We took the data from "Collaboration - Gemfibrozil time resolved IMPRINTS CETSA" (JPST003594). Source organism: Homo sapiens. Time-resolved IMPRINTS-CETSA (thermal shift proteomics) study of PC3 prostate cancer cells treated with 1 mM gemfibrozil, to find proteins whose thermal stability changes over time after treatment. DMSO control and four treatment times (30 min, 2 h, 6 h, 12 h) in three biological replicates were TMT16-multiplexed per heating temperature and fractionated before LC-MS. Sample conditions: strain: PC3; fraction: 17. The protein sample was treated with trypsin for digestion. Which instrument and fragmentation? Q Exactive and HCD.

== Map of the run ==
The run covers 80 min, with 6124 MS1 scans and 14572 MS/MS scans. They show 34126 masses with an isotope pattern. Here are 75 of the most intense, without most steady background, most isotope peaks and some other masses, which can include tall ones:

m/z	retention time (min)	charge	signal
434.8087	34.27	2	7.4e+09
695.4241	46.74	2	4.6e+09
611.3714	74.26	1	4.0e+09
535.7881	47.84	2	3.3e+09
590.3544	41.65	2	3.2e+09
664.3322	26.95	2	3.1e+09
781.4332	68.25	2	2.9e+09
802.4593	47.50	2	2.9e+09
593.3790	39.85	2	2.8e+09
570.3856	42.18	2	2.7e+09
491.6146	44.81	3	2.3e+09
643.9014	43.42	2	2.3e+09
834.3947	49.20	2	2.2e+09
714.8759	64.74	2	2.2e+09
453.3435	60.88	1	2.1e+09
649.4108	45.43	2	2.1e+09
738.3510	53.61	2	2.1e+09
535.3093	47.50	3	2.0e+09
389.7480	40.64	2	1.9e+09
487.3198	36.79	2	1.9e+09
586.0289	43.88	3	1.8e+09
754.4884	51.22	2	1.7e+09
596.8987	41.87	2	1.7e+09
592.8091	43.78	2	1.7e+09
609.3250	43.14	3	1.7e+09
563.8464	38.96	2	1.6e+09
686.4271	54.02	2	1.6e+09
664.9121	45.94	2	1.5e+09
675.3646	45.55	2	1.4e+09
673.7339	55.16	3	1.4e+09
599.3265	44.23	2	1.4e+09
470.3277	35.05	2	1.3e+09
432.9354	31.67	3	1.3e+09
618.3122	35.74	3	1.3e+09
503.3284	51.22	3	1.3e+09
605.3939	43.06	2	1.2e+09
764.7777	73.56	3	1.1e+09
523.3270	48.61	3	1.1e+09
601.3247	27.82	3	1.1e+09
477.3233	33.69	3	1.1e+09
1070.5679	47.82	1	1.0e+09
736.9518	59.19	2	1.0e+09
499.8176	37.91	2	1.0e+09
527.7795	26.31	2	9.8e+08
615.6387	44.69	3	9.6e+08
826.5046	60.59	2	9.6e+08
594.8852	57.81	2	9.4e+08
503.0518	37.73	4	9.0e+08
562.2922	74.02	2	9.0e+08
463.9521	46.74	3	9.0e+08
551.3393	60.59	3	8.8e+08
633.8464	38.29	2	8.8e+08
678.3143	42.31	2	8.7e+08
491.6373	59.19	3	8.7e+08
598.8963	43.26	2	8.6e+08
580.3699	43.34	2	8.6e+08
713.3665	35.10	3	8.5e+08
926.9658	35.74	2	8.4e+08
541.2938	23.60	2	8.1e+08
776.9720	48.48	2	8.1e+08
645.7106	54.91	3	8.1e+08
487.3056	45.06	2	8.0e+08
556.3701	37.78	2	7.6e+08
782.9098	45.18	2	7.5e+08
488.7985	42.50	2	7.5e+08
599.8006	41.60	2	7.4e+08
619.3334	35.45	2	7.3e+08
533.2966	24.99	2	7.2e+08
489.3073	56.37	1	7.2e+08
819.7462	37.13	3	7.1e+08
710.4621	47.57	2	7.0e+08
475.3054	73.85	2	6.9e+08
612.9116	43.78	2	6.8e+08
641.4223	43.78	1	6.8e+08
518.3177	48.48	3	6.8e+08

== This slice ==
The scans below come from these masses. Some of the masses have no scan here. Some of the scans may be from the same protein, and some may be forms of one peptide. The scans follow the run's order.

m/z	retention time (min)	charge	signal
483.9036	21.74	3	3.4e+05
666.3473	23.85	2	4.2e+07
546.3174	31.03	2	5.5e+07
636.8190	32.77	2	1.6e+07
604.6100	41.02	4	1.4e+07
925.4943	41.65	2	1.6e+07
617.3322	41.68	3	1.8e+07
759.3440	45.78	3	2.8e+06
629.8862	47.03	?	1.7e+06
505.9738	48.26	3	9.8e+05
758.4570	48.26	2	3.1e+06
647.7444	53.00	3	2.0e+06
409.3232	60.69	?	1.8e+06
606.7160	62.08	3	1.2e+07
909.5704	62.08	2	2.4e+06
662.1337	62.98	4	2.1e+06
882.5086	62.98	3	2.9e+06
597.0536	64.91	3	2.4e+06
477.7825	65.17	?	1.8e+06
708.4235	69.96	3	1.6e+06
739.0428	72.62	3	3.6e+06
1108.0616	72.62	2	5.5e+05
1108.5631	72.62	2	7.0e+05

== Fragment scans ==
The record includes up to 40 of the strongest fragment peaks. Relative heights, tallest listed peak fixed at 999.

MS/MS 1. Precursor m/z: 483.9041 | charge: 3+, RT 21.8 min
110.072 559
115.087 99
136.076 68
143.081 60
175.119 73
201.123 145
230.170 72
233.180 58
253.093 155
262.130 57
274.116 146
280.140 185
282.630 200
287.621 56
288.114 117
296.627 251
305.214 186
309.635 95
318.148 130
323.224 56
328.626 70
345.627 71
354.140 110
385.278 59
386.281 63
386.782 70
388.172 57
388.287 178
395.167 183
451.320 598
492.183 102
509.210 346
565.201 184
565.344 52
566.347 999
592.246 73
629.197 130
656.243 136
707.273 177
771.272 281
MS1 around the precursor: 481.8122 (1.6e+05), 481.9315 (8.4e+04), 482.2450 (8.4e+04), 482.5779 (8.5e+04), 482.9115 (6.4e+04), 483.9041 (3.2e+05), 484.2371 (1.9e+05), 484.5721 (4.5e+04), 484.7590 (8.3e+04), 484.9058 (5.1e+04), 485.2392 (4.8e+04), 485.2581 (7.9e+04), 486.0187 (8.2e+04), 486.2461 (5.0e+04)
Ranking: {"AAHDNM(+15.99)DIDK(+304.21)": "confident, 99%"}
Source protein: Charged multivesicular body protein 4b (CHMP4B, Q9H444) (or a close relative)
Assigned peaks: y1 at 451.32; y2 at 566.35; b2 at 143.08; b3 at 280.14; b4 at 395.17; b5 at 509.21; b6 at 656.24; b6++ at 328.63; b7 at 771.27; b3-H2O at 262.13; b5-NH3 at 492.18; b6-CH4SO at 592.25; b7-CH4SO at 707.27; a2 at 115.09; internal HD at 253.09; immonium H at 110.07; tag ion at 305.21

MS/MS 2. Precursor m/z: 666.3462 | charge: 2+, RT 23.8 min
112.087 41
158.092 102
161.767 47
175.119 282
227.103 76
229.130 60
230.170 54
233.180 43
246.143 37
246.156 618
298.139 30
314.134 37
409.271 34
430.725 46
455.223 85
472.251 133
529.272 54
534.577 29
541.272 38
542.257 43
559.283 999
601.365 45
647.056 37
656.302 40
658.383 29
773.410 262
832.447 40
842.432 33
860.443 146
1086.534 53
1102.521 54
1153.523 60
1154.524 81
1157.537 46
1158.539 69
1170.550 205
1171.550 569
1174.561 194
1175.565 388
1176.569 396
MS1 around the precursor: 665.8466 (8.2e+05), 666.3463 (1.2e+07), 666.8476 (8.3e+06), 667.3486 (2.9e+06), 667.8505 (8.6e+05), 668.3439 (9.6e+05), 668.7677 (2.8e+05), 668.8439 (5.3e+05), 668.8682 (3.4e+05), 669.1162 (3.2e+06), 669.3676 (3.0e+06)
Ranking: {"(+304.21)-SH(+15.99)LDSPEAR": "likely, 70%"}
Source protein: RNA-binding protein 42 (RBM42, Q9BTD8), if the peptide is right
Assigned peaks: y1 at 175.12; y2 at 246.16; y4 at 472.25; y5 at 559.28; b3 at 658.38; b4 at 773.41; b5 at 860.44; b5++ at 430.73; b7 at 1086.53; y1-NH3 at 158.09; y2-NH3 at 229.13; y4-NH3 at 455.22; y5-H2O at 541.27; y5-NH3 at 542.26; y6-H2O at 656.30; b5-H2O at 842.43; a5 at 832.45; internal PE at 227.10; internal PEA at 298.14; internal SPE at 314.13; immonium R-NH3 at 112.09

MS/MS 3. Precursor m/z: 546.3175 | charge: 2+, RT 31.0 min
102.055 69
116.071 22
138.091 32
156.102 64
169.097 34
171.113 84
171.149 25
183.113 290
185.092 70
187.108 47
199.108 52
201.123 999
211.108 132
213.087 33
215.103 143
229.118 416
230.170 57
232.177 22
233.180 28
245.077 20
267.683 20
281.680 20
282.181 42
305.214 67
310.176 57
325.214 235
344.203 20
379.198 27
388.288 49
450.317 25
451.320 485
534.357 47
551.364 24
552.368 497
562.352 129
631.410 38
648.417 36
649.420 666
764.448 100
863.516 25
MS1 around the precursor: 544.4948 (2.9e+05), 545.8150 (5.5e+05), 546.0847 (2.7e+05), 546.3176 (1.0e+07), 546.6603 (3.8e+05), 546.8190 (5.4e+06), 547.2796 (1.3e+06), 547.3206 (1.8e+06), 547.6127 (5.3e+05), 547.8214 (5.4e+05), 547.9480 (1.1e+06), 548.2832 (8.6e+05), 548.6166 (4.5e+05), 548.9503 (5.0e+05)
Ranking: {"EVVDPTK(+304.21)": "confident, 99%"}
Source protein: Alpha-2-HS-glycoprotein (AHSG, P12763, Bos taurus), a common contaminant
Assigned peaks: y1 at 451.32; y2 at 552.37; y3 at 649.42; y4 at 764.45; y5 at 863.52; b2 at 229.12; y2-H2O at 534.36; y3-H2O at 631.41; b2-H2O at 211.11; b3-H2O at 310.18; a1 at 102.06; a2 at 201.12; internal PT-CO at 171.11; internal DP-CO at 185.09; internal VD-CO at 187.11; internal PT at 199.11; internal DP at 213.09; internal VD at 215.10; tag ion at 305.21

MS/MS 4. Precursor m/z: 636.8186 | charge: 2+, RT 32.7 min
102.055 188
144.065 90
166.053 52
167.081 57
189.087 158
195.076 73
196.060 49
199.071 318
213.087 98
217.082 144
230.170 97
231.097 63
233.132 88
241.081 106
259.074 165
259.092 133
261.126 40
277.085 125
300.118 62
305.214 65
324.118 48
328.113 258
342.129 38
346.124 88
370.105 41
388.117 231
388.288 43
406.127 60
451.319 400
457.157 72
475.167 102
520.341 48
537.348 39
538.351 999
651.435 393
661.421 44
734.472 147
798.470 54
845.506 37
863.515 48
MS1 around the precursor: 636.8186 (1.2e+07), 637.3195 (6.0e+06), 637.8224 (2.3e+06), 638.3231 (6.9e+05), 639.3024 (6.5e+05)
Ranking: {"DTEEM(+15.99)LSK(+304.21)": "confident, 99%"}
Source protein: Charged multivesicular body protein 4b (CHMP4B, Q9H444)
Assigned peaks: y1 at 451.32; y2 at 538.35; y3 at 651.44; y4 at 798.47; b2 at 217.08; b3 at 346.12; b4 at 475.17; y2-H2O at 520.34; y4-CH4SO at 734.47; y5-CH4SO at 863.52; b2-H2O at 199.07; b3-H2O at 328.11; b4-H2O at 457.16; a2 at 189.09; internal TE-H2O at 213.09; internal TE at 231.10; internal M(+15.99)L-CO at 233.13; internal EE-H2O at 241.08; internal EM(+15.99)-H2O at 259.07; internal EE at 259.09; internal M(+15.99)L at 261.13; internal EM(+15.99) at 277.09; internal EEM(+15.99)-H2O at 388.12; internal EEM(+15.99) at 406.13; immonium E at 102.06; tag ion at 305.21

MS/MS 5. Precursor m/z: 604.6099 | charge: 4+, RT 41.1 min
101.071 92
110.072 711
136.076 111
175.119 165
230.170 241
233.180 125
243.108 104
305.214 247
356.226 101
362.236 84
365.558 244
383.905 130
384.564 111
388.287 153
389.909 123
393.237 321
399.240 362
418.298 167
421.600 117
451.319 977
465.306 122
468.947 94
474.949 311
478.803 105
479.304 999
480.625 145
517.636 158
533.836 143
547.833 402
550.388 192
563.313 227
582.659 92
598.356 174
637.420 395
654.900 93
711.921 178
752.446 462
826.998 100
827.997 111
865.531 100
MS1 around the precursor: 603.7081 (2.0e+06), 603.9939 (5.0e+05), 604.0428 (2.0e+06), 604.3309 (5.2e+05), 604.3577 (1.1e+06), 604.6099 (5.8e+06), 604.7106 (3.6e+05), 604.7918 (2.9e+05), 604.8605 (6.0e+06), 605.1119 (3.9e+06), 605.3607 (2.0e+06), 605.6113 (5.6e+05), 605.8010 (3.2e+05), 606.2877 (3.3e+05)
Ranking: {"(+304.21)-GYK(+304.21)HTLNQIDSVK(+304.21)": "confident, 99%"}
Source protein: Alpha-2-HS-glycoprotein (AHSG, P12763, Bos taurus), a common contaminant
Assigned peaks: y1 at 451.32; y2 at 550.39; y3 at 637.42; y4 at 752.45; y5 at 865.53; b1 at 362.24; b3++ at 479.30; b4++ at 547.83; b4+++ at 365.56; b5++ at 598.36; b5+++ at 399.24; b6++ at 654.90; b7++ at 711.92; b7+++ at 474.95; b8+++ at 517.64; internal NQ at 243.11; immonium Q at 101.07; immonium H at 110.07; immonium Y at 136.08; tag ion at 305.21

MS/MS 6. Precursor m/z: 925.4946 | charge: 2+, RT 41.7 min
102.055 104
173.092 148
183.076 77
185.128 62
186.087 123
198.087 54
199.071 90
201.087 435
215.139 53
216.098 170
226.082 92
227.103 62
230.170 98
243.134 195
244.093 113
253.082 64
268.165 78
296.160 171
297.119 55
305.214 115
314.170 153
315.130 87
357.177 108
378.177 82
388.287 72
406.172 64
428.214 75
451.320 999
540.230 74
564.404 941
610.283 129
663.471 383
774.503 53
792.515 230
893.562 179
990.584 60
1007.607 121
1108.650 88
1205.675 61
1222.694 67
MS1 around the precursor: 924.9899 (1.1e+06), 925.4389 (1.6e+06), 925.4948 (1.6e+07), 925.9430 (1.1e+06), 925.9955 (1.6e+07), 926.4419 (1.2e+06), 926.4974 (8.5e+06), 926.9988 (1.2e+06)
Ranking: {"EALENANTNTEVLK(+304.21)": "confident, 99%"}
Source protein: Charged multivesicular body protein 4b (CHMP4B, Q9H444)
Assigned peaks: y1 at 451.32; y2 at 564.40; y3 at 663.47; y4 at 792.52; y5 at 893.56; y6 at 1007.61; y7 at 1108.65; y8 at 1222.69; b2 at 201.09; b3 at 314.17; y4-H2O at 774.50; y6-NH3 at 990.58; y8-NH3 at 1205.68; b2-H2O at 183.08; b3-H2O at 296.16; b5-NH3 at 540.23; b6-H2O at 610.28; a1 at 102.06; a2 at 173.09; internal AL at 185.13; internal NA at 186.09; internal NT-H2O at 198.09; internal LE-CO at 215.14; internal NT at 216.10; internal EN-H2O at 226.08; internal LE at 243.13; internal EN at 244.09; internal ENA-H2O at 297.12; internal ENA at 315.13; internal LEN at 357.18; internal ALEN at 428.21; tag ion at 305.21

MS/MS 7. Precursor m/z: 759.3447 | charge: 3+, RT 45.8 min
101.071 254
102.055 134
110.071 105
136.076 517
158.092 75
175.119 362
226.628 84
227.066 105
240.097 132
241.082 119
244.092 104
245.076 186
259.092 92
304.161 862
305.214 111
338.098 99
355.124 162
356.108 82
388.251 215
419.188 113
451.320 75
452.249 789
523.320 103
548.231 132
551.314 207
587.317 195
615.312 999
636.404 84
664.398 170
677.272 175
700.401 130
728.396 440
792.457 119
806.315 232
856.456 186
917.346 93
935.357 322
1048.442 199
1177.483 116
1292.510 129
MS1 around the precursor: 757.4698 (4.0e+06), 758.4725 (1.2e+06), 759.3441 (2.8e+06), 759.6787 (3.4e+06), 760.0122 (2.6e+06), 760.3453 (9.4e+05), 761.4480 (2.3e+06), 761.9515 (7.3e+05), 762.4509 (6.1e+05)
Ranking: {"(+304.21)-M(+15.99)YLQQDELEEEEDER": "confident, 99%"}
Source protein: Roundabout homolog 1 (ROBO1, Q9Y6N7)
Assigned peaks: y1 at 175.12; y2 at 304.16; y3 at 419.19; y4 at 548.23; y5 at 677.27; y6 at 806.32; y7 at 935.36; y8 at 1048.44; y9 at 1177.48; y10 at 1292.51; b1 at 452.25; b2 at 615.31; b3 at 728.40; b4 at 856.46; y1-NH3 at 158.09; y7-H2O at 917.35; b2-CH4SO at 551.31; b3-CH4SO at 664.40; b4-CH4SO at 792.46; a2 at 587.32; a3 at 700.40; internal DE-H2O at 227.07; internal EE-H2O at 241.08; internal QD at 244.09; internal DE at 245.08; internal EE at 259.09; immonium Q at 101.07; immonium E at 102.06; immonium Y at 136.08; tag ion at 305.21

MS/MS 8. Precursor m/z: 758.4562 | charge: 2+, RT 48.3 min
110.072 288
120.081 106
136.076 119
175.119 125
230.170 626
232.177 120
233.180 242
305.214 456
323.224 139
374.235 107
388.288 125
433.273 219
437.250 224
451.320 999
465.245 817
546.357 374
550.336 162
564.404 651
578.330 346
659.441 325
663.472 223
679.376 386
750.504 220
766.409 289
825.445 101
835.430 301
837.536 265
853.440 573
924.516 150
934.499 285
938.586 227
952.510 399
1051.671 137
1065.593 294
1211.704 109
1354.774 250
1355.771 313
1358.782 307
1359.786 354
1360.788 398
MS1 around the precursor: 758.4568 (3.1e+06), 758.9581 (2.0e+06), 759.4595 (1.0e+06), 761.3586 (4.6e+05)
Ranking: {"(+304.21)-C(+57.02)LTSSVLK(+304.21)": "confident, 99%"}
Source protein: Sepiapterin reductase (SPR, P35270)
Assigned peaks: y1 at 451.32; y2 at 564.40; y3 at 663.47; y4 at 750.50; y5 at 837.54; y6 at 938.59; y7 at 1051.67; b1 at 465.25; b2 at 578.33; b3 at 679.38; b4 at 766.41; b5 at 853.44; b6 at 952.51; b7 at 1065.59; b5-H2O at 835.43; b6-H2O at 934.50; a1 at 437.25; a2 at 550.34; a5 at 825.45; a6 at 924.52; tag ion at 305.21

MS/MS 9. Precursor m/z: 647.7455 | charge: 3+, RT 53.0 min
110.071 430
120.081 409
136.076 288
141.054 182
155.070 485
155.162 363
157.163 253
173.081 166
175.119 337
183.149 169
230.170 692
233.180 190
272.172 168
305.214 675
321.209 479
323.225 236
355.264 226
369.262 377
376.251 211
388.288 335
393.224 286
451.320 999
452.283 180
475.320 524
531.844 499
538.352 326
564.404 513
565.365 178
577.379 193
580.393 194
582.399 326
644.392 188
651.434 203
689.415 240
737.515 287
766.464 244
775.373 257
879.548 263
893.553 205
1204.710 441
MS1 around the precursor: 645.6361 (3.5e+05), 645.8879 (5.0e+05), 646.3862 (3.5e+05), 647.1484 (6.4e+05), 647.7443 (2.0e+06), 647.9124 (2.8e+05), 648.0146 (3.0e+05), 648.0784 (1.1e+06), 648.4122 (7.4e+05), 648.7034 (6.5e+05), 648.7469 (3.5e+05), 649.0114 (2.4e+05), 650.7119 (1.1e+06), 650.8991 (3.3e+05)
Ranking: {"(+304.21)-K(+304.21)PIDLSDLK(+304.21)": "confident, 99%"}
Source protein: Mapk-regulated corepressor-interacting protein 1 (MCRIP1, C9JLW8)
Assigned peaks: y1 at 451.32; y2 at 564.40; y4 at 766.46; y5 at 879.55; y8 at 1204.71; b1 at 737.52; b1++ at 369.26; b4++ at 531.84; b7++ at 689.42; tag ion at 305.21

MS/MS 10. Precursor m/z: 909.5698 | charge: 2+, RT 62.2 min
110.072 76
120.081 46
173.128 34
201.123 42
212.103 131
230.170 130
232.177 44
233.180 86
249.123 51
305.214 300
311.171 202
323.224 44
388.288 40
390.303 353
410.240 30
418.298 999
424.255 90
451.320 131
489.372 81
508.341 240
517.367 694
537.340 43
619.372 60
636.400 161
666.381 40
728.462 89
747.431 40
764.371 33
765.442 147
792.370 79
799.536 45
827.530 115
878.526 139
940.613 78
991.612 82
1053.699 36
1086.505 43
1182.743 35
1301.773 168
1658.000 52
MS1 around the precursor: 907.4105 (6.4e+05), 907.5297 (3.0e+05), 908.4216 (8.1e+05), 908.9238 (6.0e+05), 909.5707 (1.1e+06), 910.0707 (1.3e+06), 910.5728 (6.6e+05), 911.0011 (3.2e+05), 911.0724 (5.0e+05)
Ranking: {"(+304.21)-IVPNVLLEQGK(+304.21)": "confident, 99%"}
Source protein: Citrate synthase, mitochondrial (CS, O75390)
Assigned peaks: y1 at 451.32; y2 at 508.34; y3 at 636.40; y4 at 765.44; y5 at 878.53; y6 at 991.61; y9 at 1301.77; b1 at 418.30; b2 at 517.37; b4 at 728.46; b5 at 827.53; b6 at 940.61; b7 at 1053.70; b8 at 1182.74; y3-NH3 at 619.37; y4-H2O at 747.43; a1 at 390.30; a2 at 489.37; a5 at 799.54; internal PN at 212.10; internal VPN at 311.17; internal VPNV at 410.24; internal PNVL at 424.26; internal PNVLL at 537.34; internal PNVLLE at 666.38; tag ion at 305.21

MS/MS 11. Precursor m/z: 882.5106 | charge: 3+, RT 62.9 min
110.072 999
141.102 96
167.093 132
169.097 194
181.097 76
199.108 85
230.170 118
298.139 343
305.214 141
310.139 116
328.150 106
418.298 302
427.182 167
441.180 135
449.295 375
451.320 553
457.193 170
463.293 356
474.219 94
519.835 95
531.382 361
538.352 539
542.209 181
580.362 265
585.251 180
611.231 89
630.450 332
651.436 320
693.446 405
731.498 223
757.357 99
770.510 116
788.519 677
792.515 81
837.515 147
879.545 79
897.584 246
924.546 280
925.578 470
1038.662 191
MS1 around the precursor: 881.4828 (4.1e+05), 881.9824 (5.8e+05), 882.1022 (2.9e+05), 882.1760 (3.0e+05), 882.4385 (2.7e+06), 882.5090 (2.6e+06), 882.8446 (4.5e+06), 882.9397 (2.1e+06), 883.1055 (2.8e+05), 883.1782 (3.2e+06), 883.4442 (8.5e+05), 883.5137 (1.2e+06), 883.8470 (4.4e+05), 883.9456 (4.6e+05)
Ranking: {"(+304.21)-LLVTGHIPTEEQVSWLSK(+304.21)": "confident, 99%"}
Source protein: Citrate synthase, mitochondrial (CS, O75390)
Assigned peaks: y1 at 451.32; y2 at 538.35; y3 at 651.44; y4 at 837.52; y5 at 924.55; b1 at 418.30; b2 at 531.38; b3 at 630.45; b4 at 731.50; b5 at 788.52; b6 at 925.58; b6++ at 463.29; b7 at 1038.66; b7++ at 519.84; b5-H2O at 770.51; a6 at 897.58; internal PT-H2O at 181.10; internal PT at 199.11; internal PTE-H2O at 310.14; internal PTE at 328.15; internal PTEE at 457.19; internal PTEEQ at 585.25; immonium H at 110.07; tag ion at 305.21

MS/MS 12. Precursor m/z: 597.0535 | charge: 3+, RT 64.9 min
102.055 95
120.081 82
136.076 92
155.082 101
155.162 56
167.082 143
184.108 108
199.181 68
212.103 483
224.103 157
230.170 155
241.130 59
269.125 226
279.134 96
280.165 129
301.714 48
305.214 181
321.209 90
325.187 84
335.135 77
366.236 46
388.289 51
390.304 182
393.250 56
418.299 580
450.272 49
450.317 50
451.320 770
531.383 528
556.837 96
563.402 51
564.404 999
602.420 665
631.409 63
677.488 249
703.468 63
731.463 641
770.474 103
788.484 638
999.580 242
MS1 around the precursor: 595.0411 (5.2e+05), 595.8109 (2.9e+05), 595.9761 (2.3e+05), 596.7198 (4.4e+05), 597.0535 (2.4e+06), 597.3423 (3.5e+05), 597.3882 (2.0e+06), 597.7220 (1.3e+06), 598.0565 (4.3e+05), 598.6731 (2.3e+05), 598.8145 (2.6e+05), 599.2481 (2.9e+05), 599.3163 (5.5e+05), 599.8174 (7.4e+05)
Ranking: {"(+304.21)-ILAEGPNLIIK(+304.21)": "confident, 99%"}
Source protein: Oligoribonuclease, mitochondrial (REXO2, Q9Y3B8)
Assigned peaks: y1 at 451.32; y2 at 564.40; y3 at 677.49; b1 at 418.30; b2 at 531.38; b3 at 602.42; b4 at 731.46; b5 at 788.48; b7 at 999.58; b5-H2O at 770.47; a1 at 390.30; a4 at 703.47; internal GP at 155.08; internal PN-CO at 184.11; internal PN at 212.10; internal GPN at 269.13; internal PNL at 325.19; immonium E at 102.06; tag ion at 305.21

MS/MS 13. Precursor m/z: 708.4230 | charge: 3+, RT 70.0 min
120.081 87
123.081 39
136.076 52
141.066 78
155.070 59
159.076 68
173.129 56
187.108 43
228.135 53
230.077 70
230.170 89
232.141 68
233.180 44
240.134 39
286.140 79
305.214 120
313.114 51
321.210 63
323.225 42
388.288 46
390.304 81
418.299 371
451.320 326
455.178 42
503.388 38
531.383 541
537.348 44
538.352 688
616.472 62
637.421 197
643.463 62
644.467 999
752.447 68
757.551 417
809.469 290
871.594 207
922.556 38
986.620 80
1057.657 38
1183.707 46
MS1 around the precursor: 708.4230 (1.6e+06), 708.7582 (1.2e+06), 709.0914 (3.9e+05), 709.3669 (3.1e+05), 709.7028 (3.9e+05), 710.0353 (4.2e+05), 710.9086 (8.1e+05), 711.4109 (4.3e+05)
Ranking: {"(+304.21)-LLLINN(+0.98)AGSLGDVSK(+304.21)": "confident, 99%"}
Source protein: Sepiapterin reductase (SPR, P35270)
Assigned peaks: y1 at 451.32; y2 at 538.35; y3 at 637.42; y4 at 752.45; y5 at 809.47; y6 at 922.56; b1 at 418.30; b2 at 531.38; b3 at 644.47; b4 at 757.55; b5 at 871.59; b6 at 986.62; b7 at 1057.66; b9-H2O at 1183.71; a1 at 390.30; a2 at 503.39; a3 at 616.47; internal VS at 187.11; internal IN at 228.14; internal NN(+0.98) at 230.08; internal LGD at 286.14; tag ion at 305.21

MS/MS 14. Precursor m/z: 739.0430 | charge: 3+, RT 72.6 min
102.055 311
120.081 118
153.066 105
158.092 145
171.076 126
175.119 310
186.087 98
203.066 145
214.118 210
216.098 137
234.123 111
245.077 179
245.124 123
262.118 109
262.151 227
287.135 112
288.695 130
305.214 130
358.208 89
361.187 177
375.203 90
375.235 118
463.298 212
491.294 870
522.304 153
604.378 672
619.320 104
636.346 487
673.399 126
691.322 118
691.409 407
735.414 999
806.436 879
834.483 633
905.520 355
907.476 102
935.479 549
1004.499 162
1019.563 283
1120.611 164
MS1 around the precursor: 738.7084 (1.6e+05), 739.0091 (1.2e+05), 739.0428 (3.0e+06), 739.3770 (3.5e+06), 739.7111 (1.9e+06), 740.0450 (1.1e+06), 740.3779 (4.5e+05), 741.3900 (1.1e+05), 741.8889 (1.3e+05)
Ranking: {"(+304.21)-WLSDEC(+57.02)TNAVVNFLSR": "confident, 99%"}
Source protein: Enoyl-CoA delta isomerase 2 (ECI2, O75521)
Assigned peaks: y1 at 175.12; y2 at 262.15; y3 at 375.24; y4 at 522.30; y5 at 636.35; y6 at 735.41; y7 at 834.48; y8 at 905.52; y9 at 1019.56; y10 at 1120.61; b1 at 491.29; b2 at 604.38; b3 at 691.41; b4 at 806.44; b5 at 935.48; y1-NH3 at 158.09; y2-NH3 at 245.12; y3-NH3 at 358.21; y5-NH3 at 619.32; b3-H2O at 673.40; a1 at 463.30; internal NA at 186.09; internal SD at 203.07; internal VN at 214.12; internal TN at 216.10; internal NF-CO at 234.12; internal DE at 245.08; internal NF at 262.12; internal TNA at 287.14; internal VNF at 361.19; internal NFL at 375.20; immonium E at 102.06; immonium F at 120.08; tag ion at 305.21

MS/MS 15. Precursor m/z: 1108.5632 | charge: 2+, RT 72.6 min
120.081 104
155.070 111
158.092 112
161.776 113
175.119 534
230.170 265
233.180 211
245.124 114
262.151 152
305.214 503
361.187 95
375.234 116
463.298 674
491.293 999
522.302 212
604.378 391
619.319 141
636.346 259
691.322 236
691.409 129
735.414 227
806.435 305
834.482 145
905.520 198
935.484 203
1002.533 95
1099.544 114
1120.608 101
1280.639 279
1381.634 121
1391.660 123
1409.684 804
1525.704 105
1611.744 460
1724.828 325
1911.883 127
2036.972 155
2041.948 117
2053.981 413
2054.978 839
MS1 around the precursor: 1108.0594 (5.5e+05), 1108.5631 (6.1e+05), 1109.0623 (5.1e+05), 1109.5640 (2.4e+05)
Ranking: {"(+304.21)-WLSDEC(+57.02)TNAVVNFLSR as its M+1 isotope": "confident, 99%"}
Source protein: Enoyl-CoA delta isomerase 2 (ECI2, O75521)
Assigned peaks: y1 at 175.12; y2 at 262.15; y3 at 375.23; y4 at 522.30; y5 at 636.35; y6 at 735.41; y7 at 834.48; y8 at 905.52; y10 at 1120.61; y11 at 1280.64; y12 at 1409.68; y14 at 1611.74; y15 at 1724.83; b1 at 491.29; b2 at 604.38; b3 at 691.41; b4 at 806.44; b5 at 935.48; b9 at 1381.63; y1-NH3 at 158.09; y2-NH3 at 245.12; y5-NH3 at 619.32; y9-NH3 at 1002.53; y12-H2O at 1391.66; a1 at 463.30; precursor-NH3++ at 1099.54; internal VNF at 361.19; immonium F at 120.08; tag ion at 305.21

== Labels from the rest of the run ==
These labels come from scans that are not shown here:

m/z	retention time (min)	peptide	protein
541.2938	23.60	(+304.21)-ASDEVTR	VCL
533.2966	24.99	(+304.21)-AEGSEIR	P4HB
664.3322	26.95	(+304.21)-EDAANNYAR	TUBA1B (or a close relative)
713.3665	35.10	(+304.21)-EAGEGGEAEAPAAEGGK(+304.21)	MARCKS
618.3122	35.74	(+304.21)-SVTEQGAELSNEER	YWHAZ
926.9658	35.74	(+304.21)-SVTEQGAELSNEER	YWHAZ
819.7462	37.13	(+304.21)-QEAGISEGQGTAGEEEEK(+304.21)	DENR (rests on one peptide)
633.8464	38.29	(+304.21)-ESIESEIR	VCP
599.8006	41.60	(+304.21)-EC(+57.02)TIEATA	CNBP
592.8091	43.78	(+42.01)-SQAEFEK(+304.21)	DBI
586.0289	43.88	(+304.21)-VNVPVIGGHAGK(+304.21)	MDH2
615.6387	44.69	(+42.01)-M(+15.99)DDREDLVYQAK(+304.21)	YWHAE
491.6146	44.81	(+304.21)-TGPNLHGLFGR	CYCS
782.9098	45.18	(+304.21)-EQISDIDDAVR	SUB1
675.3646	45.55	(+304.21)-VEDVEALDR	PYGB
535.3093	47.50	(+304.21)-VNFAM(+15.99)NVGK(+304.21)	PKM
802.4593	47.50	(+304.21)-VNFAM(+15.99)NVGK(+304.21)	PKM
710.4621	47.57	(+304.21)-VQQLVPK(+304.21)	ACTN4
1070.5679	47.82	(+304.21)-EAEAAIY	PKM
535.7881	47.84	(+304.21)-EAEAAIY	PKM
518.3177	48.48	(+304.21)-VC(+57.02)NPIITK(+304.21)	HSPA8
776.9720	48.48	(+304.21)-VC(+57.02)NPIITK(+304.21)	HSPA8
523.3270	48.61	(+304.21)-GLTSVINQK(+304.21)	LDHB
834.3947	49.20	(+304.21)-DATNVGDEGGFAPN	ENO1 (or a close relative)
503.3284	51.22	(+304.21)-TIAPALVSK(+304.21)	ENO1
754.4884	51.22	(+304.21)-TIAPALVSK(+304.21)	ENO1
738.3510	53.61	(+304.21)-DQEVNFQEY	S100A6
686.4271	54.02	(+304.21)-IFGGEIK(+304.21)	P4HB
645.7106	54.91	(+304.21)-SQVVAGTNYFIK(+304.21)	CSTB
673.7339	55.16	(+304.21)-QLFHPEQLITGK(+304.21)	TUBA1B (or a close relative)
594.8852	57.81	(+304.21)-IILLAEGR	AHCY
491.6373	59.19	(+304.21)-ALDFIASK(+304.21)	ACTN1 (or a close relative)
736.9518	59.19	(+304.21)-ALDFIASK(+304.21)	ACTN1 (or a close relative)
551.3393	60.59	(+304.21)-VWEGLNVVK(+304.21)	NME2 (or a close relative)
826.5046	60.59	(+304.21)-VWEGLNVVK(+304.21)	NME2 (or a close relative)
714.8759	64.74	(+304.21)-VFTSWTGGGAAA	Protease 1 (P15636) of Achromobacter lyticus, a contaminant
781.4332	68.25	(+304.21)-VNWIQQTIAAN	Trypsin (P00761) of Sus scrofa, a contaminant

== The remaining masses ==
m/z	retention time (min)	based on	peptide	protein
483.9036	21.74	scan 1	AAHDNM(+15.99)DIDK(+304.21)	CHMP4B (or a close relative)
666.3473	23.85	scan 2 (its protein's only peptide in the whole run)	(+304.21)-SH(+15.99)LDSPEAR (uncertain)	RBM42, if the peptide is right (rests on one peptide)
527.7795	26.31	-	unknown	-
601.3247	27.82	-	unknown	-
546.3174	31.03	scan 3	EVVDPTK(+304.21)	AHSG of Bos taurus, a contaminant
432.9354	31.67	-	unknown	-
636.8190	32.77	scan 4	DTEEM(+15.99)LSK(+304.21)	CHMP4B
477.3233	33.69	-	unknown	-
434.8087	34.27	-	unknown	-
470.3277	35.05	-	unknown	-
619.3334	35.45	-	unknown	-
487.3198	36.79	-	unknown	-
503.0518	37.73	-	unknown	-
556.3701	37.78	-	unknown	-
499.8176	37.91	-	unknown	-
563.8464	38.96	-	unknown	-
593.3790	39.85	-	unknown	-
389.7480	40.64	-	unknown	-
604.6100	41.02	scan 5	(+304.21)-GYK(+304.21)HTLNQIDSVK(+304.21)	AHSG of Bos taurus, a contaminant
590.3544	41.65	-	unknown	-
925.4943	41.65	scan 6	EALENANTNTEVLK(+304.21)	CHMP4B
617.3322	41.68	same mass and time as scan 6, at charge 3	EALENANTNTEVLK(+304.21)	CHMP4B
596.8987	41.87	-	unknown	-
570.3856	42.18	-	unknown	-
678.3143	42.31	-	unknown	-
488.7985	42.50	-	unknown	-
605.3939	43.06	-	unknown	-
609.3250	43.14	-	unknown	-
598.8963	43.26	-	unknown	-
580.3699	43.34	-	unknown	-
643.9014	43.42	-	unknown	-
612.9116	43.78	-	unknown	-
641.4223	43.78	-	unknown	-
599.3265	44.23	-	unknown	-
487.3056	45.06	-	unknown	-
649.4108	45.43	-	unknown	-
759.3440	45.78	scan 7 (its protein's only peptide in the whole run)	(+304.21)-M(+15.99)YLQQDELEEEEDER	ROBO1 (rests on one peptide)
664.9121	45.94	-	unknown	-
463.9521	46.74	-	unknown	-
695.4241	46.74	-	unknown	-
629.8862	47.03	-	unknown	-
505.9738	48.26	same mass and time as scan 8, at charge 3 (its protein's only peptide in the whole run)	(+304.21)-C(+57.02)LTSSVLK(+304.21)	SPR (rests on one peptide)
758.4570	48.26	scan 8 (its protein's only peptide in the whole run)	(+304.21)-C(+57.02)LTSSVLK(+304.21)	SPR (rests on one peptide)
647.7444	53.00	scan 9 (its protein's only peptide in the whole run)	(+304.21)-K(+304.21)PIDLSDLK(+304.21)	MCRIP1 (rests on one peptide)
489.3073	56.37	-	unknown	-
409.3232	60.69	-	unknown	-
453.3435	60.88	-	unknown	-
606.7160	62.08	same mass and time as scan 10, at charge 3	(+304.21)-IVPNVLLEQGK(+304.21)	CS
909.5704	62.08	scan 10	(+304.21)-IVPNVLLEQGK(+304.21)	CS
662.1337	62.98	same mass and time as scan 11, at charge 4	(+304.21)-LLVTGHIPTEEQVSWLSK(+304.21)	CS
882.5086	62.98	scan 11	(+304.21)-LLVTGHIPTEEQVSWLSK(+304.21)	CS
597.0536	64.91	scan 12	(+304.21)-ILAEGPNLIIK(+304.21)	REXO2
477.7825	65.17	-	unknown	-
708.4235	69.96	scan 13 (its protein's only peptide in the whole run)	(+304.21)-LLLINN(+0.98)AGSLGDVSK(+304.21)	SPR (rests on one peptide)
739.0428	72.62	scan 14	(+304.21)-WLSDEC(+57.02)TNAVVNFLSR	ECI2
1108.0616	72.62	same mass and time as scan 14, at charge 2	(+304.21)-WLSDEC(+57.02)TNAVVNFLSR	ECI2
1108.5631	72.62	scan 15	(+304.21)-WLSDEC(+57.02)TNAVVNFLSR as its M+1 isotope	ECI2
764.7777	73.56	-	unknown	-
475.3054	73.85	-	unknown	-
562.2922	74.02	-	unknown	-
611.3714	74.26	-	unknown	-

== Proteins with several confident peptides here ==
- Scans 1, 4 and 6: 3 peptides of Charged multivesicular body protein 4b (CHMP4B, Q9H444). These scans cover residues 31-38, 94-107 and 118-127 of its 224 residues. 1 of the peptides could also come from a close relative.
- Scans 3 and 5: 2 peptides of Alpha-2-HS-glycoprotein (AHSG, P12763, Bos taurus), a common contaminant. These scans cover residues 55-67 and 212-218 of its 359 residues.
- Scans 8 and 13: 2 peptides of Sepiapterin reductase (SPR, P35270). These scans cover residues 95-109 and 133-140 of its 261 residues.
- Scans 10 and 11: 2 peptides of Citrate synthase, mitochondrial (CS, O75390). These scans cover residues 122-139 and 383-393 of its 466 residues.